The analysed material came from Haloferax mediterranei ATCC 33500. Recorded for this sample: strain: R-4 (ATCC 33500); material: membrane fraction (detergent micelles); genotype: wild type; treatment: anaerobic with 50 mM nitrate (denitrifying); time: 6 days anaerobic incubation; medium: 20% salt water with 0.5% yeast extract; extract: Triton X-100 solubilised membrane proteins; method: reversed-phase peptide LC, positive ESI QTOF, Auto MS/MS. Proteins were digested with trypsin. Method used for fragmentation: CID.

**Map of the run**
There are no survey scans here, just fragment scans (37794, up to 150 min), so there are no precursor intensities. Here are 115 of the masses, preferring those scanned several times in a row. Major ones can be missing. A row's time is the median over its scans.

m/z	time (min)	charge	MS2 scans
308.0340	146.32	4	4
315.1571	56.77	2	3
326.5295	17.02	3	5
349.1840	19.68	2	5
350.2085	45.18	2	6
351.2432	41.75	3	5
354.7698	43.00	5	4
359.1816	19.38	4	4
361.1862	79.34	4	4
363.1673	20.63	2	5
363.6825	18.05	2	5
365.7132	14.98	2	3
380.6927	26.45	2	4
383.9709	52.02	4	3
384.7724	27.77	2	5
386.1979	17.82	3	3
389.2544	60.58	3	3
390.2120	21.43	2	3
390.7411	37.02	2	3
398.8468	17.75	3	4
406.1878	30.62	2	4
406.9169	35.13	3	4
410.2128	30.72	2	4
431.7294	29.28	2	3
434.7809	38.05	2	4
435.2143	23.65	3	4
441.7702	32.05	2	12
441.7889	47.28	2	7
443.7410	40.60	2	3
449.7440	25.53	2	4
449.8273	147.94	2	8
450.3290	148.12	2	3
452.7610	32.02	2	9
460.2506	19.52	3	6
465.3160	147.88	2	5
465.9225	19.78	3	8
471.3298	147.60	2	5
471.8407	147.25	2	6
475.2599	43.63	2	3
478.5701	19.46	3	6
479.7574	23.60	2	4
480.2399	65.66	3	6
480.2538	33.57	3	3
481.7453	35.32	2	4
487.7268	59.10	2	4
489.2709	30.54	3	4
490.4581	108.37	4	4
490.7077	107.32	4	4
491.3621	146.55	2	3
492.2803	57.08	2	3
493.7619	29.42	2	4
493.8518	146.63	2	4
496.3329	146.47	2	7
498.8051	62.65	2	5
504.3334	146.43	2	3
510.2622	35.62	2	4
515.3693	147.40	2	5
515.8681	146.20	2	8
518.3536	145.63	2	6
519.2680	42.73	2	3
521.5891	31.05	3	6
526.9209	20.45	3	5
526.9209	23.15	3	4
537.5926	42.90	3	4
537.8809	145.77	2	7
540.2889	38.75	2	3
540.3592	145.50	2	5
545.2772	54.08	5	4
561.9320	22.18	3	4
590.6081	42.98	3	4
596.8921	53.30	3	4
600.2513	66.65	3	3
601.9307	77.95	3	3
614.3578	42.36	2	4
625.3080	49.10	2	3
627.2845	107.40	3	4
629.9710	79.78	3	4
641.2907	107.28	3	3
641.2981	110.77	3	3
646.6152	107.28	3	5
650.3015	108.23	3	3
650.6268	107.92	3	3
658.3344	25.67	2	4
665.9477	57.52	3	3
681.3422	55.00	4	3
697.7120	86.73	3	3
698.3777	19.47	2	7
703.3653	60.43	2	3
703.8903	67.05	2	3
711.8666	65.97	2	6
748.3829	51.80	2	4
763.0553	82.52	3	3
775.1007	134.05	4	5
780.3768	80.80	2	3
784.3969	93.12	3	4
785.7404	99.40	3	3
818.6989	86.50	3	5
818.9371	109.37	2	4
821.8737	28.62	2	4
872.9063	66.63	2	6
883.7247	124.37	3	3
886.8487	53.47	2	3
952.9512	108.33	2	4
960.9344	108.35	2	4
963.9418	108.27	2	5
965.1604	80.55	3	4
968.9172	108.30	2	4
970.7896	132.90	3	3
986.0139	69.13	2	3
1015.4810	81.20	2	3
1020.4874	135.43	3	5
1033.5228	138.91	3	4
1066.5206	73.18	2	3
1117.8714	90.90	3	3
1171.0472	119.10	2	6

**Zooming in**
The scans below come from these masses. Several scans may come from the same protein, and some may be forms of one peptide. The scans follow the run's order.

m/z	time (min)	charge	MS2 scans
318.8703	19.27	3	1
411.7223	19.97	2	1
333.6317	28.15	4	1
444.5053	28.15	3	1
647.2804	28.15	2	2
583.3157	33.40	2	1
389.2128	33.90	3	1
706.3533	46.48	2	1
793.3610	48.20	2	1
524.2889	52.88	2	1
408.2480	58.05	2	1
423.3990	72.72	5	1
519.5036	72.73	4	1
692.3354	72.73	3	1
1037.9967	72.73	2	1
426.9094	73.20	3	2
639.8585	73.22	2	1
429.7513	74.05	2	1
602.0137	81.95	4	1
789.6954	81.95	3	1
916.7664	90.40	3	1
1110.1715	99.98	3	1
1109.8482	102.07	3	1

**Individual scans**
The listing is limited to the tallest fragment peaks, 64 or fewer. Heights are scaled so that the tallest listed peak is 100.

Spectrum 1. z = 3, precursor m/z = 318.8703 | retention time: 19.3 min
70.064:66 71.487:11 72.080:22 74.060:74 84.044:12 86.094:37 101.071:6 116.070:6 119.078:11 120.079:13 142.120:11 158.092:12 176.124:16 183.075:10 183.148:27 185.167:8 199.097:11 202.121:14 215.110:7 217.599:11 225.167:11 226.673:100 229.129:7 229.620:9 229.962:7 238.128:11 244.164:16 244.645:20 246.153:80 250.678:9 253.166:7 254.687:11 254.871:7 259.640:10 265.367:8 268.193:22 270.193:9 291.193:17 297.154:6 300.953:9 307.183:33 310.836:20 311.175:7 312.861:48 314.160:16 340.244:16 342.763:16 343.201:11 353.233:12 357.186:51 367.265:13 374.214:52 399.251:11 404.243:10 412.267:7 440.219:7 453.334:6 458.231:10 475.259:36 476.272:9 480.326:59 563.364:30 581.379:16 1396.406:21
Proposed sequence: LRPLTQAR (fairly confident)
Source protein: Bifunctional protein GlmU (C439_12519, M0IVG1)
Peak annotations: 70.064 imm(P) | 74.060 imm(T) | 84.044 imm(Q-NH3) | 86.094 imm(L/I) | 101.071 imm(Q) | 158.092 y1-NH3 | 229.129 y2-NH3 | 229.620 y4-NH3^2 | 246.153 y2 | 253.166 b2-NH3 | 270.193 b2 | 291.193 b5^2 | 312.861 parent-H2O^3 | 343.201 y6^2 | 357.186 y3-NH3 | 374.214 y3 | 458.231 y4-NH3 | 475.259 y4 | 480.326 b4 | 563.364 b5-H2O | 581.379 b5

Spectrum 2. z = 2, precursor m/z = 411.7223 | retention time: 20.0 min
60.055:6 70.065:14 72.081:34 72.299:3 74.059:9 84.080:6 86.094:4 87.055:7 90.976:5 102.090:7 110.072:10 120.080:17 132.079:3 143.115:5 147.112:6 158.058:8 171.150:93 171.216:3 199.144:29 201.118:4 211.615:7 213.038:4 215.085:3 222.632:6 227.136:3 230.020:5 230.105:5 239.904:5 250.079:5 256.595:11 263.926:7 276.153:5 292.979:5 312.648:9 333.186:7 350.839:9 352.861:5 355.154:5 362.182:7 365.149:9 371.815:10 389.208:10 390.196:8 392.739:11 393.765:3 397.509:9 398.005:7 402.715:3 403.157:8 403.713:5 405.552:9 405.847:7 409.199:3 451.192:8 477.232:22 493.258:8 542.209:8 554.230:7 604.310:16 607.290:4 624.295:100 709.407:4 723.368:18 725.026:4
Proposed sequence: VVFSNEK (confident)
Source protein: 4Fe-4S dicluster domain-containing protein (hdrD, I3R150)
Peak annotations: 72.081 imm(V) | 84.080 imm(K-NH3) | 87.055 imm(N) | 120.080 imm(F) | 147.112 y1 | 171.150 a2 | 199.144 b2 | 276.153 y2 | 312.648 y5^2 | 362.182 y6^2 | 390.196 y3 | 402.715 parent-H2O^2 | 477.232 y4 | 624.295 y5 | 723.368 y6

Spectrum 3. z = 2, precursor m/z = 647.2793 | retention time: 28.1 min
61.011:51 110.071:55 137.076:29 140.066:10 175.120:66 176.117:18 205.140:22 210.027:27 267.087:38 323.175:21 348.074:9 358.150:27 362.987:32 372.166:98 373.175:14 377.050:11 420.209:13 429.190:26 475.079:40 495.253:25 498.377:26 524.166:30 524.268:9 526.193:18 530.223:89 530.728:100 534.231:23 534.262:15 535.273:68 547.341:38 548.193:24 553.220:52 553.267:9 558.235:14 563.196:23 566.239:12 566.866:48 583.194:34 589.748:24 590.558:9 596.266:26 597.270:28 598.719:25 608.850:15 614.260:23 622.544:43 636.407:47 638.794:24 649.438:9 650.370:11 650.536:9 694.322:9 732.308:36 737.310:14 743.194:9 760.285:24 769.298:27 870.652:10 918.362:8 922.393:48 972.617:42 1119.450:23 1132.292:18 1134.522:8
Proposed sequence: YAHGESDPFDR (confident)
Source protein: 4Fe-4S dicluster domain-containing protein (hdrD, I3R150)
Peak annotations: 110.071 imm(H) | 175.120 y1 | 372.166 b3 | 429.190 b4 | 530.223 y9^2 | 530.728 y9^2 13C | 534.262 y4 | 558.235 b5 | 760.285 b7 | 922.393 y8 | 1119.450 b10

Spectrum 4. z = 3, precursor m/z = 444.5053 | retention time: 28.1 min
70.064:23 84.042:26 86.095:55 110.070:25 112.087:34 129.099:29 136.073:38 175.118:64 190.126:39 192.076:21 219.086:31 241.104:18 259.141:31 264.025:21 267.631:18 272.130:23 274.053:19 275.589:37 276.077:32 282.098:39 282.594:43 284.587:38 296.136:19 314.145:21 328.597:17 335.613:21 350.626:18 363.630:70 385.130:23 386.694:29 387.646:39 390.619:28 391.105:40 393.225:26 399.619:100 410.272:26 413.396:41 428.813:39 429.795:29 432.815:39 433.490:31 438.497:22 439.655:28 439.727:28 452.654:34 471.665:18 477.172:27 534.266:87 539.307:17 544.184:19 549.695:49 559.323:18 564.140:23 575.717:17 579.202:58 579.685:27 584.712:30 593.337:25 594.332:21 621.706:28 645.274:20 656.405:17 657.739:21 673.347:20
Proposed sequence: YAHGESDPFDR with a calcium ion in place of two protons (+37.947 Da) (unlocalised) (fairly confident)
Source protein: 4Fe-4S dicluster domain-containing protein (hdrD, I3R150)
Peak annotations: 70.064 imm(P) | 110.070 imm(H) | 112.087 imm(R-NH3) | 136.073 imm(Y) | 175.118 y1 | 272.130 y2-H2O | 335.613 y5-NH3^2 | 387.646 y6^2 | 390.619 b7-H2O^2 | 399.619 b7^2 | 438.497 parent-H2O^3 | 471.665 y8-H2O^2 | 534.266 y4 | 575.717 y10-H2O^2 | 579.202 b10^2 | 584.712 y10^2 | 645.274 b6

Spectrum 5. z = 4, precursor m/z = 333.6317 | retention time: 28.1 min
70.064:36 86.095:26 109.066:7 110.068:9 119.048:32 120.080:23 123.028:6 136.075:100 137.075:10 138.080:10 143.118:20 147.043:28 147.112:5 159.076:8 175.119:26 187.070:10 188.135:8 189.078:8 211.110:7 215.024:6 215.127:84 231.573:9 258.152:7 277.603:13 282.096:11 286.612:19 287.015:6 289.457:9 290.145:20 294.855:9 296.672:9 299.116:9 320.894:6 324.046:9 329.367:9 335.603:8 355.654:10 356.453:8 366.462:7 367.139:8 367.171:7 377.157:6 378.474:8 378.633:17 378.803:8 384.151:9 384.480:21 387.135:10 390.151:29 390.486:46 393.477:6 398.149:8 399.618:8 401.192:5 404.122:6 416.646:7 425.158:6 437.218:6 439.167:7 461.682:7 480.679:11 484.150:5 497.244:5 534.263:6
Same neutral mass as scan 4, at another charge and at about the same time. Shared peaks include scan 4's b7^2, y1 and y4.
Proposed sequence: YAHGESDPFDR + a calcium ion in place of two protons (+37.947 Da) (site open) (fairly confident)
Source protein: 4Fe-4S dicluster domain-containing protein (hdrD, I3R150)
Peak annotations: 70.064 imm(P) | 120.080 imm(F) | 136.075 imm(Y) | 175.119 y1 | 290.145 y2 | 329.367 parent-NH3^4 | 378.633 y6-H2O^2 | 390.151 y10^3 | 399.618 b7^2 | 437.218 y3 | 480.679 y8^2 | 534.263 y4

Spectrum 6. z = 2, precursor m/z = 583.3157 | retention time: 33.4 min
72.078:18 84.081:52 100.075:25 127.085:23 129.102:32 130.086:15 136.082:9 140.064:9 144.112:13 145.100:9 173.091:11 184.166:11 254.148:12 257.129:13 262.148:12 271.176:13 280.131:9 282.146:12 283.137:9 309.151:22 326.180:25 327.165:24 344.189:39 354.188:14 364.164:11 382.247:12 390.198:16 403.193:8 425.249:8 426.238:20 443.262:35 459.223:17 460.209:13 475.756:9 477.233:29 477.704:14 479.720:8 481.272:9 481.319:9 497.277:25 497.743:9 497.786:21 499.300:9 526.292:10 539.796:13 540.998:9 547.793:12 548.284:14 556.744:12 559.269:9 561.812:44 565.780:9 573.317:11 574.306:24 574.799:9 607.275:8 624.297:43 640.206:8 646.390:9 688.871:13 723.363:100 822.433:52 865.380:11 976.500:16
Compared with scan 2, this peptide measures about 343.19 Da heavier. The peaks in common include scan 2's y3, y4, y5 and y6.
Proposed sequence: ATK[+43.0058]VVFSNEK (fairly confident)
Source protein: 4Fe-4S dicluster domain-containing protein (hdrD, I3R150)
Peak annotations: 72.078 imm(V) | 84.081 imm(K-NH3) | 129.102 y1-H2O | 130.086 y1-NH3 | 145.100 a2 | 173.091 b2 | 271.176 K[+43.0058]V internal | 326.180 b3-H2O | 327.165 b3-NH3 | 344.189 b3 | 390.198 y3 | 425.249 b4-H2O | 426.238 b4-NH3 | 443.262 b4 | 459.223 y4-H2O | 460.209 y4-NH3 | 477.233 y4 | 497.277 y8^2 | 547.793 y9^2 | 574.306 parent-H2O^2 | 574.799 parent-NH3^2 | 607.275 y5-NH3 | 624.297 y5 | 723.363 y6 | 822.433 y7 | 976.500 y8-NH3

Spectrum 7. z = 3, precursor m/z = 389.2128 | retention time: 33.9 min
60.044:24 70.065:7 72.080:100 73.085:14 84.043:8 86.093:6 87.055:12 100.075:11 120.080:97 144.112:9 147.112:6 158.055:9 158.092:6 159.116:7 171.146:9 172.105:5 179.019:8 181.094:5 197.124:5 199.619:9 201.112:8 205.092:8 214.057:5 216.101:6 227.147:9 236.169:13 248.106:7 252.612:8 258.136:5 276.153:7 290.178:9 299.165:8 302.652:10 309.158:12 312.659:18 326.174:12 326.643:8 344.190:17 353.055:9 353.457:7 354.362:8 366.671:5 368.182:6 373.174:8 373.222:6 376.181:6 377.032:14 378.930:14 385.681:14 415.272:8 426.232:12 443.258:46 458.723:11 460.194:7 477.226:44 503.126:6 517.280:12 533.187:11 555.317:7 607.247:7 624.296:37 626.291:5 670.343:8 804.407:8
The same neutral mass as scan 6, at another charge. Recurring here: that scan's b3, b4, y4 and y5.
Proposed sequence: ATK[+43.0058]VVFSNEK (tentative) or [+43.0058]-ATKVVFSNEK (doubtful)
The site of the modification is ambiguous.
Source protein: 4Fe-4S dicluster domain-containing protein (hdrD, I3R150)
Peak annotations under the best match: 60.044 imm(S) | 72.080 imm(V) | 84.043 imm(E-H2O) | 87.055 imm(N) | 120.080 imm(F) | 147.112 y1 | 276.153 y2 | 344.190 b3 | 373.174 y3-NH3 | 426.232 b4-NH3 | 443.258 b4 | 460.194 y4-NH3 | 477.226 y4 | 624.296 y5

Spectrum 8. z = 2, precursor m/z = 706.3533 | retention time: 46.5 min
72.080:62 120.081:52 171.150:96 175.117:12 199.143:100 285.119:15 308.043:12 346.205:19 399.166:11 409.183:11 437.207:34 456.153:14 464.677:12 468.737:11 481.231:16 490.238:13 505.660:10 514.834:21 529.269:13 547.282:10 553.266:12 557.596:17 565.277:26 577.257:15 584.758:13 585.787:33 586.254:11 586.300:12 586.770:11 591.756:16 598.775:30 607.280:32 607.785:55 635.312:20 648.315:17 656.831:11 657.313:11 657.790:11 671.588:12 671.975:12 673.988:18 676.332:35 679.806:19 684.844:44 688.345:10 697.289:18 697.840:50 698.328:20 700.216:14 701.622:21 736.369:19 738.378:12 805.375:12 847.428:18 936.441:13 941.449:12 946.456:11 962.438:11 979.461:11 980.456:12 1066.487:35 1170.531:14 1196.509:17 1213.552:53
Against scan 2, this peptide measures about 589.26 Da heavier. Recurring here: that scan's b2. Shifted by that mass, divided by the ion's charge: scan 2's y1 to 736.369 (y5 here), y3 to 979.461 (y7 here), y4 to 1066.487 (y8 here), y5 to 1213.552 (y9 here), y5^2 to 607.280 (y9^2 here).
Proposed sequence: VVFSNEK[+43.0058]QFDR (fairly confident)
Source protein: 4Fe-4S dicluster domain-containing protein (hdrD, I3R150)
Peak annotations: 72.080 imm(V) | 120.081 imm(F) | 171.150 a2 | 175.117 y1 | 199.143 b2 | 437.207 y3 | 481.231 y7-H2O^2 | 490.238 y7^2 | 529.269 b5-H2O | 547.282 b5 | 553.266 b9-NH3^2 | 565.277 y4 | 598.775 y9-NH3^2 | 607.280 y9^2 | 648.315 y10-NH3^2 | 656.831 y10^2 | 676.332 b6 | 697.840 parent-NH3^2 | 736.369 y5 | 847.428 b7 | 962.438 y7-NH3 | 979.461 y7 | 1066.487 y8 | 1213.552 y9

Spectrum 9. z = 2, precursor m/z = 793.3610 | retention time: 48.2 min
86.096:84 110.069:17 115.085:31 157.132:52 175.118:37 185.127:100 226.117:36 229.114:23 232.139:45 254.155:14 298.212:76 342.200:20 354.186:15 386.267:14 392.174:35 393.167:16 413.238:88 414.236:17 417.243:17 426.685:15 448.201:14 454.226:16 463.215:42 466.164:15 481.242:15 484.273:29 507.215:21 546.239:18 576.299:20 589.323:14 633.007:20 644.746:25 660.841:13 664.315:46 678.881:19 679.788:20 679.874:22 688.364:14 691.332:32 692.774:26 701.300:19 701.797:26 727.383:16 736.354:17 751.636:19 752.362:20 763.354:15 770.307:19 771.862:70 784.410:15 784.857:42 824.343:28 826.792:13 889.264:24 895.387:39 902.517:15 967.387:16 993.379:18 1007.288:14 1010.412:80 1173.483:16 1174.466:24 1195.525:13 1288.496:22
Proposed sequence: ALLDYDAC[+57.0215]TK[+43.0058]C[+57.0215]GR (leaning)
Source protein: 4Fe-4S dicluster domain-containing protein (hdrD, I3R150), if the peptide is right
Peak annotations: 86.096 imm(L/I) | 157.132 a2 | 175.118 y1 | 185.127 b2 | 232.139 y2 | 298.212 b3 | 342.200 LLD internal | 392.174 y3 | 413.238 b4 | 448.201 y7^2 | 546.239 y4-NH3 | 576.299 b5 | 644.746 y10^2 | 664.315 y5 | 691.332 b6 | 692.774 y11-NH3^2 | 701.300 y11^2 | 701.797 y11^2 13C | 784.857 parent-NH3^2 | 824.343 y6 | 895.387 y7 | 993.379 y8-NH3 | 1010.412 y8 | 1173.483 y9 | 1288.496 y10

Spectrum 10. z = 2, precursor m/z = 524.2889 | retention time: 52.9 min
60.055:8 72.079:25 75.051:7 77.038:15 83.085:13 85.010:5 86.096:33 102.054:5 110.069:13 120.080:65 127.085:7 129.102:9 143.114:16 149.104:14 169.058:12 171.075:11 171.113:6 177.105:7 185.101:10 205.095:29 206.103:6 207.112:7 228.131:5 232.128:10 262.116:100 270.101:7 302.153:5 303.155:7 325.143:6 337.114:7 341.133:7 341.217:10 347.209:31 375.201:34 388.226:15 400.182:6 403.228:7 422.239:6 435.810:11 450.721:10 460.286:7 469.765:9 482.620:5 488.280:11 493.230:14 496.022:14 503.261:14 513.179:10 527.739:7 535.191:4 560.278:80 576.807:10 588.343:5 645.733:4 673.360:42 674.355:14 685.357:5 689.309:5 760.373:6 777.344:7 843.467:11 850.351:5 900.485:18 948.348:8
Proposed sequence: FGGLIGDNVR (fairly confident)
Source protein: Bifunctional protein GlmU (C439_12519, M0IVG1)
Peak annotations: 72.079 imm(V) | 86.096 imm(L/I) | 120.080 imm(F) | 171.113 GL internal | 177.105 a2 | 205.095 b2 | 228.131 GGL internal | 262.116 b3 | 341.217 GGLI internal | 347.209 a4 | 375.201 b4 | 388.226 y3 | 400.182 IGDN internal | 422.239 y8^2 | 460.286 a5 | 488.280 b5 | 503.261 y4 | 560.278 y5 | 673.360 y6 | 843.467 y8 | 900.485 y9

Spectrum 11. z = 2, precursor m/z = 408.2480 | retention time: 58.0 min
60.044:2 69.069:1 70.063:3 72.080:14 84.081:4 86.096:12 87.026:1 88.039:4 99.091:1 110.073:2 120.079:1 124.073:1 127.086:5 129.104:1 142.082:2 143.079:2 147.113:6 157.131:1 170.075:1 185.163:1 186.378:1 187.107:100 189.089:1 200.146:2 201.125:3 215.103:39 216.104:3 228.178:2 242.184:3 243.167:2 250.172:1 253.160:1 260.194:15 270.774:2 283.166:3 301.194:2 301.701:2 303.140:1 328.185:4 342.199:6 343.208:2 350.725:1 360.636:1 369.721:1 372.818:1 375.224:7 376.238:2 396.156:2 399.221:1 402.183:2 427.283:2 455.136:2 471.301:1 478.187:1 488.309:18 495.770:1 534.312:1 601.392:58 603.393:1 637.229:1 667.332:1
Proposed sequence: DVILDLK (fairly confident)
Source protein: 4Fe-4S dicluster domain-containing protein (hdrD, I3R150)
Peak annotations: 72.080 imm(V) | 84.081 imm(K-NH3) | 86.096 imm(L/I) | 88.039 a1 | 129.104 y1-H2O | 147.113 y1 | 187.107 a2 | 215.103 b2 | 242.184 y2-H2O | 243.167 y2-NH3 | 260.194 y2 | 301.194 y5^2 | 328.185 b3 | 375.224 y3 | 488.309 y4 | 601.392 y5

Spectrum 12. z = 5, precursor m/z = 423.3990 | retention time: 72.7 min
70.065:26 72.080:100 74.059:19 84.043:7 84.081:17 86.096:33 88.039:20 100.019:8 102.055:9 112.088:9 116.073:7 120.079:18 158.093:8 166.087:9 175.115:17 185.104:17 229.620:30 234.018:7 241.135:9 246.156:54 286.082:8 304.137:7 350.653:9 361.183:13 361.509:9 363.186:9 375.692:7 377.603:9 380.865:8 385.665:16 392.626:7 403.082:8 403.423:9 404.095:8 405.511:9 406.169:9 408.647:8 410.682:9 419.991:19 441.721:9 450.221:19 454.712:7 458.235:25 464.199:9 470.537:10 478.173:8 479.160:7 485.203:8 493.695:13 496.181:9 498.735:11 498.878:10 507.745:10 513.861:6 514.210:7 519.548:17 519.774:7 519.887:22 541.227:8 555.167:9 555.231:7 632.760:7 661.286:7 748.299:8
Proposed sequence: KRPDWTDDLDFEVPDAR and a potassium ion in place of a proton (+37.956 Da), position not fixed by the fragments (tentative)
Source protein: 4Fe-4S dicluster domain-containing protein (hdrD, I3R150), if the peptide is right
Peak annotations: 70.065 imm(P) | 72.080 imm(V) | 74.059 imm(T) | 84.043 imm(E-H2O) | 84.081 imm(K-NH3) | 86.096 imm(L/I) | 88.039 imm(D) | 102.055 imm(E) | 112.088 imm(R-NH3) | 120.079 imm(F) | 158.093 y1-NH3 | 229.620 y4^2 | 246.156 y2 | 361.183 y3 | 419.991 parent-NH3^5 | 450.221 b7^2 | 458.235 y4 | 493.695 y8^2 | 498.735 b8-H2O^2 | 507.745 b8^2 | 519.548 b12^3 | 519.887 b12^3 13C

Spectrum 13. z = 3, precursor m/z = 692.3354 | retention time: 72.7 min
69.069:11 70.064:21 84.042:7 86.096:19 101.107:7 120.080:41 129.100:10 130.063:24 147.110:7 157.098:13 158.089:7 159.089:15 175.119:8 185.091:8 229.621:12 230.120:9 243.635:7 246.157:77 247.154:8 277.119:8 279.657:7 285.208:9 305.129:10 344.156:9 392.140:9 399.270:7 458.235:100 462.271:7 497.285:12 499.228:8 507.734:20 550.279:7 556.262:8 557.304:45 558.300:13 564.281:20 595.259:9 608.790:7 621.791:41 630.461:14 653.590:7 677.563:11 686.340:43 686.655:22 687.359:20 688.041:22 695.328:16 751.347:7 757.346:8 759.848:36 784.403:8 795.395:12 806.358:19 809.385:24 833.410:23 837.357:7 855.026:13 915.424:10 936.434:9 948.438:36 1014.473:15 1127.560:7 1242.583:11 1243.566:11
Proposed sequence: KRPDWTDDLDFEVPDAR (confident)
Source protein: 4Fe-4S dicluster domain-containing protein (hdrD, I3R150)
Peak annotations: 70.064 imm(P) | 86.096 imm(L/I) | 101.107 a1 | 120.080 imm(F) | 159.089 imm(W) | 175.119 y1 | 229.621 y4^2 | 246.157 y2 | 277.119 FE internal | 285.208 b2 | 344.156 y3-NH3 | 458.235 y4 | 497.285 b4 | 499.228 b8-NH3^2 | 507.734 b8^2 | 557.304 y5 | 564.281 b9^2 | 621.791 b10^2 | 686.340 y6 | 686.655 parent-NH3^3 | 695.328 b11^2 | 751.347 b12-NH3^2 | 759.848 b12^2 | 784.403 b6 | 809.385 b13^2 | 833.410 y7 | 915.424 b15^2 | 948.438 y8 | 1014.473 b8 | 1127.560 b9 | 1242.583 b10

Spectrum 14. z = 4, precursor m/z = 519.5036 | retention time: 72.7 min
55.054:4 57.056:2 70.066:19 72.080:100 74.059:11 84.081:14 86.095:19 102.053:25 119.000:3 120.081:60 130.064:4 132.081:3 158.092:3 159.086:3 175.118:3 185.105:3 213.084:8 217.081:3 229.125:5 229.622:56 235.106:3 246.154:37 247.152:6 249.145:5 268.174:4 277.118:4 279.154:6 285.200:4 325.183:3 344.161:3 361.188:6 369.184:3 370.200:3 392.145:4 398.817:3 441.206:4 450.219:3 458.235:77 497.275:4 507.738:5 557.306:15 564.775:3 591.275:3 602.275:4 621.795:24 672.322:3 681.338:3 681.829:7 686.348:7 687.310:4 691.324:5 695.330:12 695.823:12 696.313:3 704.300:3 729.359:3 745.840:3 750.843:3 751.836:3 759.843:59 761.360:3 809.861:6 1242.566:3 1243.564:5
Same neutral mass as scan 13, at another charge and at about the same time. Shared peaks include scan 13's b11^2, b12^2, y1, y2, y4, y4^2, y5 and y6.
Proposed sequence: KRPDWTDDLDFEVPDAR (confident)
Source protein: 4Fe-4S dicluster domain-containing protein (hdrD, I3R150)
Peak annotations: 70.066 imm(P) | 72.080 imm(V) | 74.059 imm(T) | 84.081 imm(K-NH3) | 86.095 imm(L/I) | 102.053 imm(E) | 120.081 imm(F) | 158.092 y1-NH3 | 175.118 y1 | 217.081 TD internal | 229.622 y4^2 | 246.154 y2 | 249.145 b4^2 | 268.174 b2-NH3 | 277.118 FE internal | 279.154 y5^2 | 285.200 b2 | 344.161 y3-NH3 | 361.188 y3 | 392.145 DFE internal | 441.206 y4-NH3 | 450.219 b7^2 | 458.235 y4 | 497.275 b4 | 507.738 b8^2 | 557.306 y5 | 621.795 b10^2 | 686.348 y6 | 695.330 b11^2 | 750.843 b12-H2O^2 | 759.843 b12^2 | 1242.566 b10 | 1243.564 b10 13C

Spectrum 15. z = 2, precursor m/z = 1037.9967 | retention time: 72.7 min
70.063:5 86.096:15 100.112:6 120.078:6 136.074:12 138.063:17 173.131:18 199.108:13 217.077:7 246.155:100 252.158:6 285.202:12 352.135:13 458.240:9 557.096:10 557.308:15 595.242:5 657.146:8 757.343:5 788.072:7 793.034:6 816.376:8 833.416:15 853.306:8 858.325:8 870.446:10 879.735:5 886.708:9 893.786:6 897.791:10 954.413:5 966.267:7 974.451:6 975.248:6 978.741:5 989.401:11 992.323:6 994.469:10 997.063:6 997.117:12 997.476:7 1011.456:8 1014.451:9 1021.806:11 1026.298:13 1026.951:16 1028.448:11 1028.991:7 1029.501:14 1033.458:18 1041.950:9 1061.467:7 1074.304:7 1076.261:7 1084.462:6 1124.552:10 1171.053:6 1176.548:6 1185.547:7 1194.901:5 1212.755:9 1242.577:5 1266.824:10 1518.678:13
The same neutral mass as scan 13, at another charge and at about the same time. Shared peaks include that scan's b2, b8, b10, y2, y4, y5 and y7.
Proposed sequence: KRPDWTDDLDFEVPDAR (fairly confident)
Source protein: 4Fe-4S dicluster domain-containing protein (hdrD, I3R150)
Peak annotations: 70.063 imm(P) | 86.096 imm(L/I) | 120.078 imm(F) | 246.155 y2 | 285.202 b2 | 458.240 y4 | 557.308 y5 | 816.376 y7-NH3 | 833.416 y7 | 1014.451 b8 | 1028.991 parent-H2O^2 | 1029.501 parent-NH3^2 | 1176.548 y10 | 1242.577 b10 | 1518.678 b12

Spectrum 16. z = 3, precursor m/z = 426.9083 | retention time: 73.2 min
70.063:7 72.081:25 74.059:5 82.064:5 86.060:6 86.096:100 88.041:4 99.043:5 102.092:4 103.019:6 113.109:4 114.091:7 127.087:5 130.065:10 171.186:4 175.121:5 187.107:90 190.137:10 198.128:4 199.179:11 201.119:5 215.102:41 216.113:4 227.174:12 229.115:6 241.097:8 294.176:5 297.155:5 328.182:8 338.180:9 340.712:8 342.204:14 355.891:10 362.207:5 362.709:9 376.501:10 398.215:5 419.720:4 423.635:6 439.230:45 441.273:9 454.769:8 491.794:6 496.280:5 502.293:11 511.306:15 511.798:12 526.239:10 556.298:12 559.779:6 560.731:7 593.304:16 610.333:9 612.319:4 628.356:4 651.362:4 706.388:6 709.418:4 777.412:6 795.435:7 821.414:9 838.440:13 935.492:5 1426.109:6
Against scan 11, this peptide measures about 463.22 Da heavier. Shared peaks include that scan's b2 and b3. Shifted by that mass: scan 11's y1 to 610.333 (y4 here), y3 to 838.440 (y6 here).
Proposed sequence: DVILDLK[+43.0058]TYR (fairly confident)
Source protein: 4Fe-4S dicluster domain-containing protein (hdrD, I3R150)
Peak annotations: 72.081 imm(V) | 74.059 imm(T) | 86.096 imm(L/I) | 88.041 a1 | 175.121 y1 | 187.107 a2 | 199.179 IL-CO internal | 215.102 b2 | 227.174 IL internal | 297.155 y4-NH3^2 | 328.182 b3 | 338.180 y2 | 342.204 ILD internal | 362.207 y5^2 | 419.720 y6^2 | 439.230 y3 | 441.273 b4 | 556.298 b5 | 593.304 y4-NH3 | 610.333 y4 | 651.362 b6-H2O | 706.388 y5-NH3 | 821.414 y6-NH3 | 838.440 y6

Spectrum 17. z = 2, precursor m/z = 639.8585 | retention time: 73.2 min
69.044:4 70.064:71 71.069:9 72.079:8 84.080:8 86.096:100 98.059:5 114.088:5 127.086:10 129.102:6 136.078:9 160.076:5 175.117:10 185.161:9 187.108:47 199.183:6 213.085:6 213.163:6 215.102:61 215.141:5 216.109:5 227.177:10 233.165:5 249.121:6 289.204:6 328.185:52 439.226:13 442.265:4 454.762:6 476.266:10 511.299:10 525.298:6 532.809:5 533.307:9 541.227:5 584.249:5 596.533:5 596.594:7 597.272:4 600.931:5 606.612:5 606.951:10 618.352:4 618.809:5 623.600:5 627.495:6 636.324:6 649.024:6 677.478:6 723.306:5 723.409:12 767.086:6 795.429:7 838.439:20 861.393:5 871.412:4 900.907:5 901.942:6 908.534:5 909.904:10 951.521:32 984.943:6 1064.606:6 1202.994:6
The same neutral mass as scan 16, at another charge and at about the same time. The peaks in common include scan 16's b2, b3, y1, y3 and y6.
Proposed sequence: DVILDLK[+43.0058]TYR (fairly confident)
Source protein: 4Fe-4S dicluster domain-containing protein (hdrD, I3R150)
Peak annotations: 72.079 imm(V) | 86.096 imm(L/I) | 136.078 imm(Y) | 175.117 y1 | 187.108 a2 | 215.102 b2 | 328.185 b3 | 439.226 y3 | 476.266 y7^2 | 532.809 y8^2 | 723.409 y5 | 838.439 y6 | 951.521 y7 | 1064.606 y8

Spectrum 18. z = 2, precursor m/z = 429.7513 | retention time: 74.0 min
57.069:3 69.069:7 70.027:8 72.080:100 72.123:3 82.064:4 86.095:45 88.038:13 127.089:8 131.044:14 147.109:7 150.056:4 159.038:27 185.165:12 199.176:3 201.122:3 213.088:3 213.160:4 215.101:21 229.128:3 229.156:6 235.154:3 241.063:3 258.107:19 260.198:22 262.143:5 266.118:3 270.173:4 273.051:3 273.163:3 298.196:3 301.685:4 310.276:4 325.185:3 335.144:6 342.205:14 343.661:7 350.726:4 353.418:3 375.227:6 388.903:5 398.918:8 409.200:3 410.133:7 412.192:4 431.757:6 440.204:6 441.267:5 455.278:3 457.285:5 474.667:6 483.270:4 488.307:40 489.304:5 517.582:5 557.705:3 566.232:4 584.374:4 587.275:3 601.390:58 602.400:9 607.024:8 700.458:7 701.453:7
Against scan 11, this peptide measures about 43.01 Da heavier. Recurring here: scan 11's y2, y3, y4 and y5. Shifted by that mass: scan 11's b2 to 258.107.
Proposed sequence: [+43.0058]-DVILDLK (fairly confident)
Source protein: 4Fe-4S dicluster domain-containing protein (hdrD, I3R150)
Peak annotations: 72.080 imm(V) | 86.095 imm(L/I) | 88.038 imm(D) | 131.044 a1 | 159.038 b1 | 185.165 VI-CO internal | 213.160 VI internal | 258.107 b2 | 260.198 y2 | 375.227 y3 | 441.267 VILD internal | 488.307 y4 | 584.374 y5-NH3 | 601.390 y5 | 700.458 y6

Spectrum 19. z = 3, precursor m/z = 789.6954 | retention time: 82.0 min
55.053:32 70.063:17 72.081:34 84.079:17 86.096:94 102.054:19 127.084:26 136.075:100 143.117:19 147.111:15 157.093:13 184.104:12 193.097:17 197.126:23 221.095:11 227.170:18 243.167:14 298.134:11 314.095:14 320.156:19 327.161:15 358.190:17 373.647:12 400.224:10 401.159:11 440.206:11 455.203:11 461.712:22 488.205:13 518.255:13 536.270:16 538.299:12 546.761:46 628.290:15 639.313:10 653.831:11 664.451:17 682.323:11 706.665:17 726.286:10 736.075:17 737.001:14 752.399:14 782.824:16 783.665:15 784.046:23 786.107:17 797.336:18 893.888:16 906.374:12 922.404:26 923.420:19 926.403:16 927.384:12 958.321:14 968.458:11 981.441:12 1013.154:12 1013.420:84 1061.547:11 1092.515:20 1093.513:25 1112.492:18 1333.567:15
Proposed sequence: VPADTPPDEIGYVSEDDFSWK (confident)
Source protein: 4Fe-4S dicluster domain-containing protein (hdrD, I3R150)
Peak annotations: 70.063 imm(P) | 72.081 imm(V) | 84.079 imm(K-NH3) | 86.096 imm(L/I) | 102.054 imm(E) | 136.075 imm(Y) | 147.111 y1 | 197.126 b2 | 320.156 GYV internal | 682.323 y5 | 797.336 y6 | 893.888 y15^2 | 922.404 b9 | 926.403 y7 | 1013.420 y8 | 1092.515 b11 | 1093.513 b11 13C | 1112.492 y9

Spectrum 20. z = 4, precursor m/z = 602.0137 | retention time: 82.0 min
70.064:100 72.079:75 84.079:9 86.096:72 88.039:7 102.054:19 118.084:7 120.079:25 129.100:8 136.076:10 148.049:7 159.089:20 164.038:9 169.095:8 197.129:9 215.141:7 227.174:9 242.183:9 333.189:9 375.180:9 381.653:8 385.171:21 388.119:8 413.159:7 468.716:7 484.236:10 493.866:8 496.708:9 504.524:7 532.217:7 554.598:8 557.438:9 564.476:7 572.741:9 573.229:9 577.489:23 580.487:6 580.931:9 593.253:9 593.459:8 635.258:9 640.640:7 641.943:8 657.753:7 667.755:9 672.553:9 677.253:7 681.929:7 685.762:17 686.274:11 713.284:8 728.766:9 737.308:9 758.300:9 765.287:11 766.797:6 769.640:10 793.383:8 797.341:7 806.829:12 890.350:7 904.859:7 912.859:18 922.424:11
Proposed sequence: VPADTPPDEIGYVSEDDFSWK + a potassium ion in place of a proton (+37.956 Da) (site open) (tentative)
Source protein: 4Fe-4S dicluster domain-containing protein (hdrD, I3R150), if the peptide is right
Peak annotations: 70.064 imm(P) | 72.079 imm(V) | 84.079 imm(K-NH3) | 86.096 imm(L/I) | 88.039 imm(D) | 102.054 imm(E) | 120.079 imm(F) | 129.100 y1-H2O | 136.076 imm(Y) | 159.089 imm(W) | 169.095 PA internal | 197.129 b2 | 333.189 y2 | 385.171 PADT internal | 484.236 b5 | 677.253 y11-NH3^2 | 685.762 y11^2 | 793.383 b8 | 797.341 y6 | 806.829 y13^2 | 912.859 y15^2 | 922.424 b9

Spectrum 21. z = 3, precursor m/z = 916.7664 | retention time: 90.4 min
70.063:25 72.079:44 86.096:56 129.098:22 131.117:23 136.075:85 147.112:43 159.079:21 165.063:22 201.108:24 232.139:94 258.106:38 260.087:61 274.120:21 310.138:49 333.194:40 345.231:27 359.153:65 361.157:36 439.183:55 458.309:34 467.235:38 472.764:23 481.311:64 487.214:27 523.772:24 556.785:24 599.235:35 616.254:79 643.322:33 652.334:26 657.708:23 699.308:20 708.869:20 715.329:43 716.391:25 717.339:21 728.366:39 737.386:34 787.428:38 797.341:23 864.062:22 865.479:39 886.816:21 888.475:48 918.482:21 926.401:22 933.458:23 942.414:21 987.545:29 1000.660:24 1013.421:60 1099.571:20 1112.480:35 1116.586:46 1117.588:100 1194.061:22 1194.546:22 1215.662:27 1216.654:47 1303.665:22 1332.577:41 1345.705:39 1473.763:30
Proposed sequence: LPK[+43.0058]VPADTPPDEIGYVSEDDFSWK (doubtful) or [+43.0058]-LPKVPADTPPDEIGYVSEDDFSWK (doubtful)
The site of the modification is ambiguous.
Source protein: 4Fe-4S dicluster domain-containing protein (hdrD, I3R150), if the peptide is right
Peak annotations under the best match: 70.063 imm(P) | 72.079 imm(V) | 86.096 imm(L/I) | 136.075 imm(Y) | 147.112 y1 | 310.138 PPD internal | 333.194 y2 | 439.183 PPDE internal | 472.764 b9-H2O^2 | 481.311 b4 | 643.322 b12-H2O^2 | 652.334 b12^2 | 708.869 b13^2 | 728.366 b14-H2O^2 | 737.386 b14^2 | 797.341 y6 | 865.479 b8 | 926.401 y7 | 942.414 y16^2 | 1013.421 y8 | 1112.480 y9 | 1303.665 b12 | 1332.577 y11 | 1473.763 b14

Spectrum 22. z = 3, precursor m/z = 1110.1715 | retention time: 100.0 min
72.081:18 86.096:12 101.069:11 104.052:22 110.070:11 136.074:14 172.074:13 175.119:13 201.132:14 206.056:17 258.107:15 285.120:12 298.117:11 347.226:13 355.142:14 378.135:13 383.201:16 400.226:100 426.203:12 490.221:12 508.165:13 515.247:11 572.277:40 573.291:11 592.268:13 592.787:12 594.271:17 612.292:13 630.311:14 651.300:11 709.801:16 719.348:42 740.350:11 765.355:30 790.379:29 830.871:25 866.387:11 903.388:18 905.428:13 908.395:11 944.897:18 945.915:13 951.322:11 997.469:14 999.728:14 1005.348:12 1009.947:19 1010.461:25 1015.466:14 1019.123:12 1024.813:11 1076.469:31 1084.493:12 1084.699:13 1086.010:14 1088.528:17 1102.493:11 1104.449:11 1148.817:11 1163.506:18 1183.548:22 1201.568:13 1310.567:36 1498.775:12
Proposed sequence: LTETGQQQESVQEAMMNIFSN[+0.9840]GNAFGDPQR (leaning) or LTETGQQQESVQEAMMNIFSNGN[+0.9840]AFGDPQR (doubtful)
The site of the modification is ambiguous.
Source protein: 4Fe-4S dicluster domain-containing protein (hdrD, I3R150)
Peak annotations under the best match: 72.081 imm(V) | 86.096 imm(L/I) | 104.052 imm(M) | 175.119 y1 | 258.107 QE internal | 383.201 y3-NH3 | 400.226 y3 | 515.247 y4 | 572.277 y5 | 612.292 b6-H2O | 630.311 b6 | 719.348 y6 | 740.350 b7-H2O | 790.379 y7 | 997.469 b9-H2O | 1015.466 b9 | 1076.469 y10 | 1084.493 b10-H2O | 1102.493 b10 | 1163.506 y11 | 1183.548 b11-H2O | 1201.568 b11 | 1310.567 y12

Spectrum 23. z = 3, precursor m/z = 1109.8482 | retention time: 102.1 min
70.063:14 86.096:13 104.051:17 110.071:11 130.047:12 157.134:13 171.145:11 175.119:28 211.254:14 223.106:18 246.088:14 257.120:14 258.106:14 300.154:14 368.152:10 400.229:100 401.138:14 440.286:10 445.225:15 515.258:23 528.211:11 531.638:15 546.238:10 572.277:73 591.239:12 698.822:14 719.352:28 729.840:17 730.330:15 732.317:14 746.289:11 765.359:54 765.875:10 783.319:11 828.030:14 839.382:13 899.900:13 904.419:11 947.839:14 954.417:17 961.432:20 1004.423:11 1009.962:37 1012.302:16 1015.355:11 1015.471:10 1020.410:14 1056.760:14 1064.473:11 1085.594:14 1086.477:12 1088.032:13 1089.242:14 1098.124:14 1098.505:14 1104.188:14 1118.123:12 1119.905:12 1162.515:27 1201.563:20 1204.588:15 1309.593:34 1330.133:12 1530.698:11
Proposed sequence: LTETGQQQESVQEAMMNIFSNGNAFGDPQR (fairly confident)
Source protein: 4Fe-4S dicluster domain-containing protein (hdrD, I3R150)
Peak annotations: 70.063 imm(P) | 86.096 imm(L/I) | 104.051 imm(M) | 175.119 y1 | 400.229 y3 | 445.225 b4 | 515.258 y4 | 572.277 y5 | 719.352 y6 | 899.900 y16^2 | 904.419 y8 | 961.432 y9 | 1015.471 b9 | 1162.515 y11 | 1201.563 b11 | 1309.593 y12

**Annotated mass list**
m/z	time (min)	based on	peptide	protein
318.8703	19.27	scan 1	LRPLTQAR	Bifunctional protein GlmU (M0IVG1)
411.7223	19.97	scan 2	VVFSNEK	hdrD
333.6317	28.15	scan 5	YAHGESDPFDR, carrying a calcium ion in place of two protons (+37.947 Da) at an undetermined site	hdrD
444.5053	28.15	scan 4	YAHGESDPFDR and a calcium ion in place of two protons (+37.947 Da), position not fixed by the fragments	hdrD
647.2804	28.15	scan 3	YAHGESDPFDR	hdrD
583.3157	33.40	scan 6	ATK[+43.0058]VVFSNEK	hdrD
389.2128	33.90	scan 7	ATK[+43.0058]VVFSNEK (site uncertain)	hdrD
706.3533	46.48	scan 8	VVFSNEK[+43.0058]QFDR	hdrD
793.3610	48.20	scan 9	ALLDYDAC[+57.0215]TK[+43.0058]C[+57.0215]GR (uncertain)	hdrD, if the peptide is right
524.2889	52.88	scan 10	FGGLIGDNVR	Bifunctional protein GlmU (M0IVG1)
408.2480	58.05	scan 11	DVILDLK	hdrD
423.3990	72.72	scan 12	KRPDWTDDLDFEVPDAR and a potassium ion in place of a proton (+37.956 Da), position not fixed by the fragments (only a guess)	hdrD, if the peptide is right
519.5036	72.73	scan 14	KRPDWTDDLDFEVPDAR	hdrD
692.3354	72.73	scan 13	KRPDWTDDLDFEVPDAR	hdrD
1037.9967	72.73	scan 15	KRPDWTDDLDFEVPDAR	hdrD
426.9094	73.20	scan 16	DVILDLK[+43.0058]TYR	hdrD
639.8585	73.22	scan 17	DVILDLK[+43.0058]TYR	hdrD
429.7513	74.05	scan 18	[+43.0058]-DVILDLK	hdrD
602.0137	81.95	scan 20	VPADTPPDEIGYVSEDDFSWK and a potassium ion in place of a proton (+37.956 Da), position not fixed by the fragments (only a guess)	hdrD, if the peptide is right
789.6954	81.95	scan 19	VPADTPPDEIGYVSEDDFSWK	hdrD
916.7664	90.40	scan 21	LPK[+43.0058]VPADTPPDEIGYVSEDDFSWK (only a guess)	hdrD, if the peptide is right
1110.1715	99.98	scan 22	LTETGQQQESVQEAMMNIFSN[+0.9840]GNAFGDPQR (site uncertain)	hdrD
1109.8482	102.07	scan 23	LTETGQQQESVQEAMMNIFSNGNAFGDPQR	hdrD

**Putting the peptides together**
- Scans 1 and 10: 2 peptides of Bifunctional protein GlmU (C439_12519, M0IVG1). These scans cover residues 14-21 and 340-349 of its 387 residues.
- Scans 2, 3, 4, 5, 6, 7, 8, 11, 13, 14, 15, 16, 17, 18, 19, 22 and 23: 9 peptides of 4Fe-4S dicluster domain-containing protein (hdrD, I3R150). These scans cover residues 47-57, 68-81, 274-294, 325-334 and 390-436 of its 704 residues. Scans 9, 12, 20 and 21 may belong here too.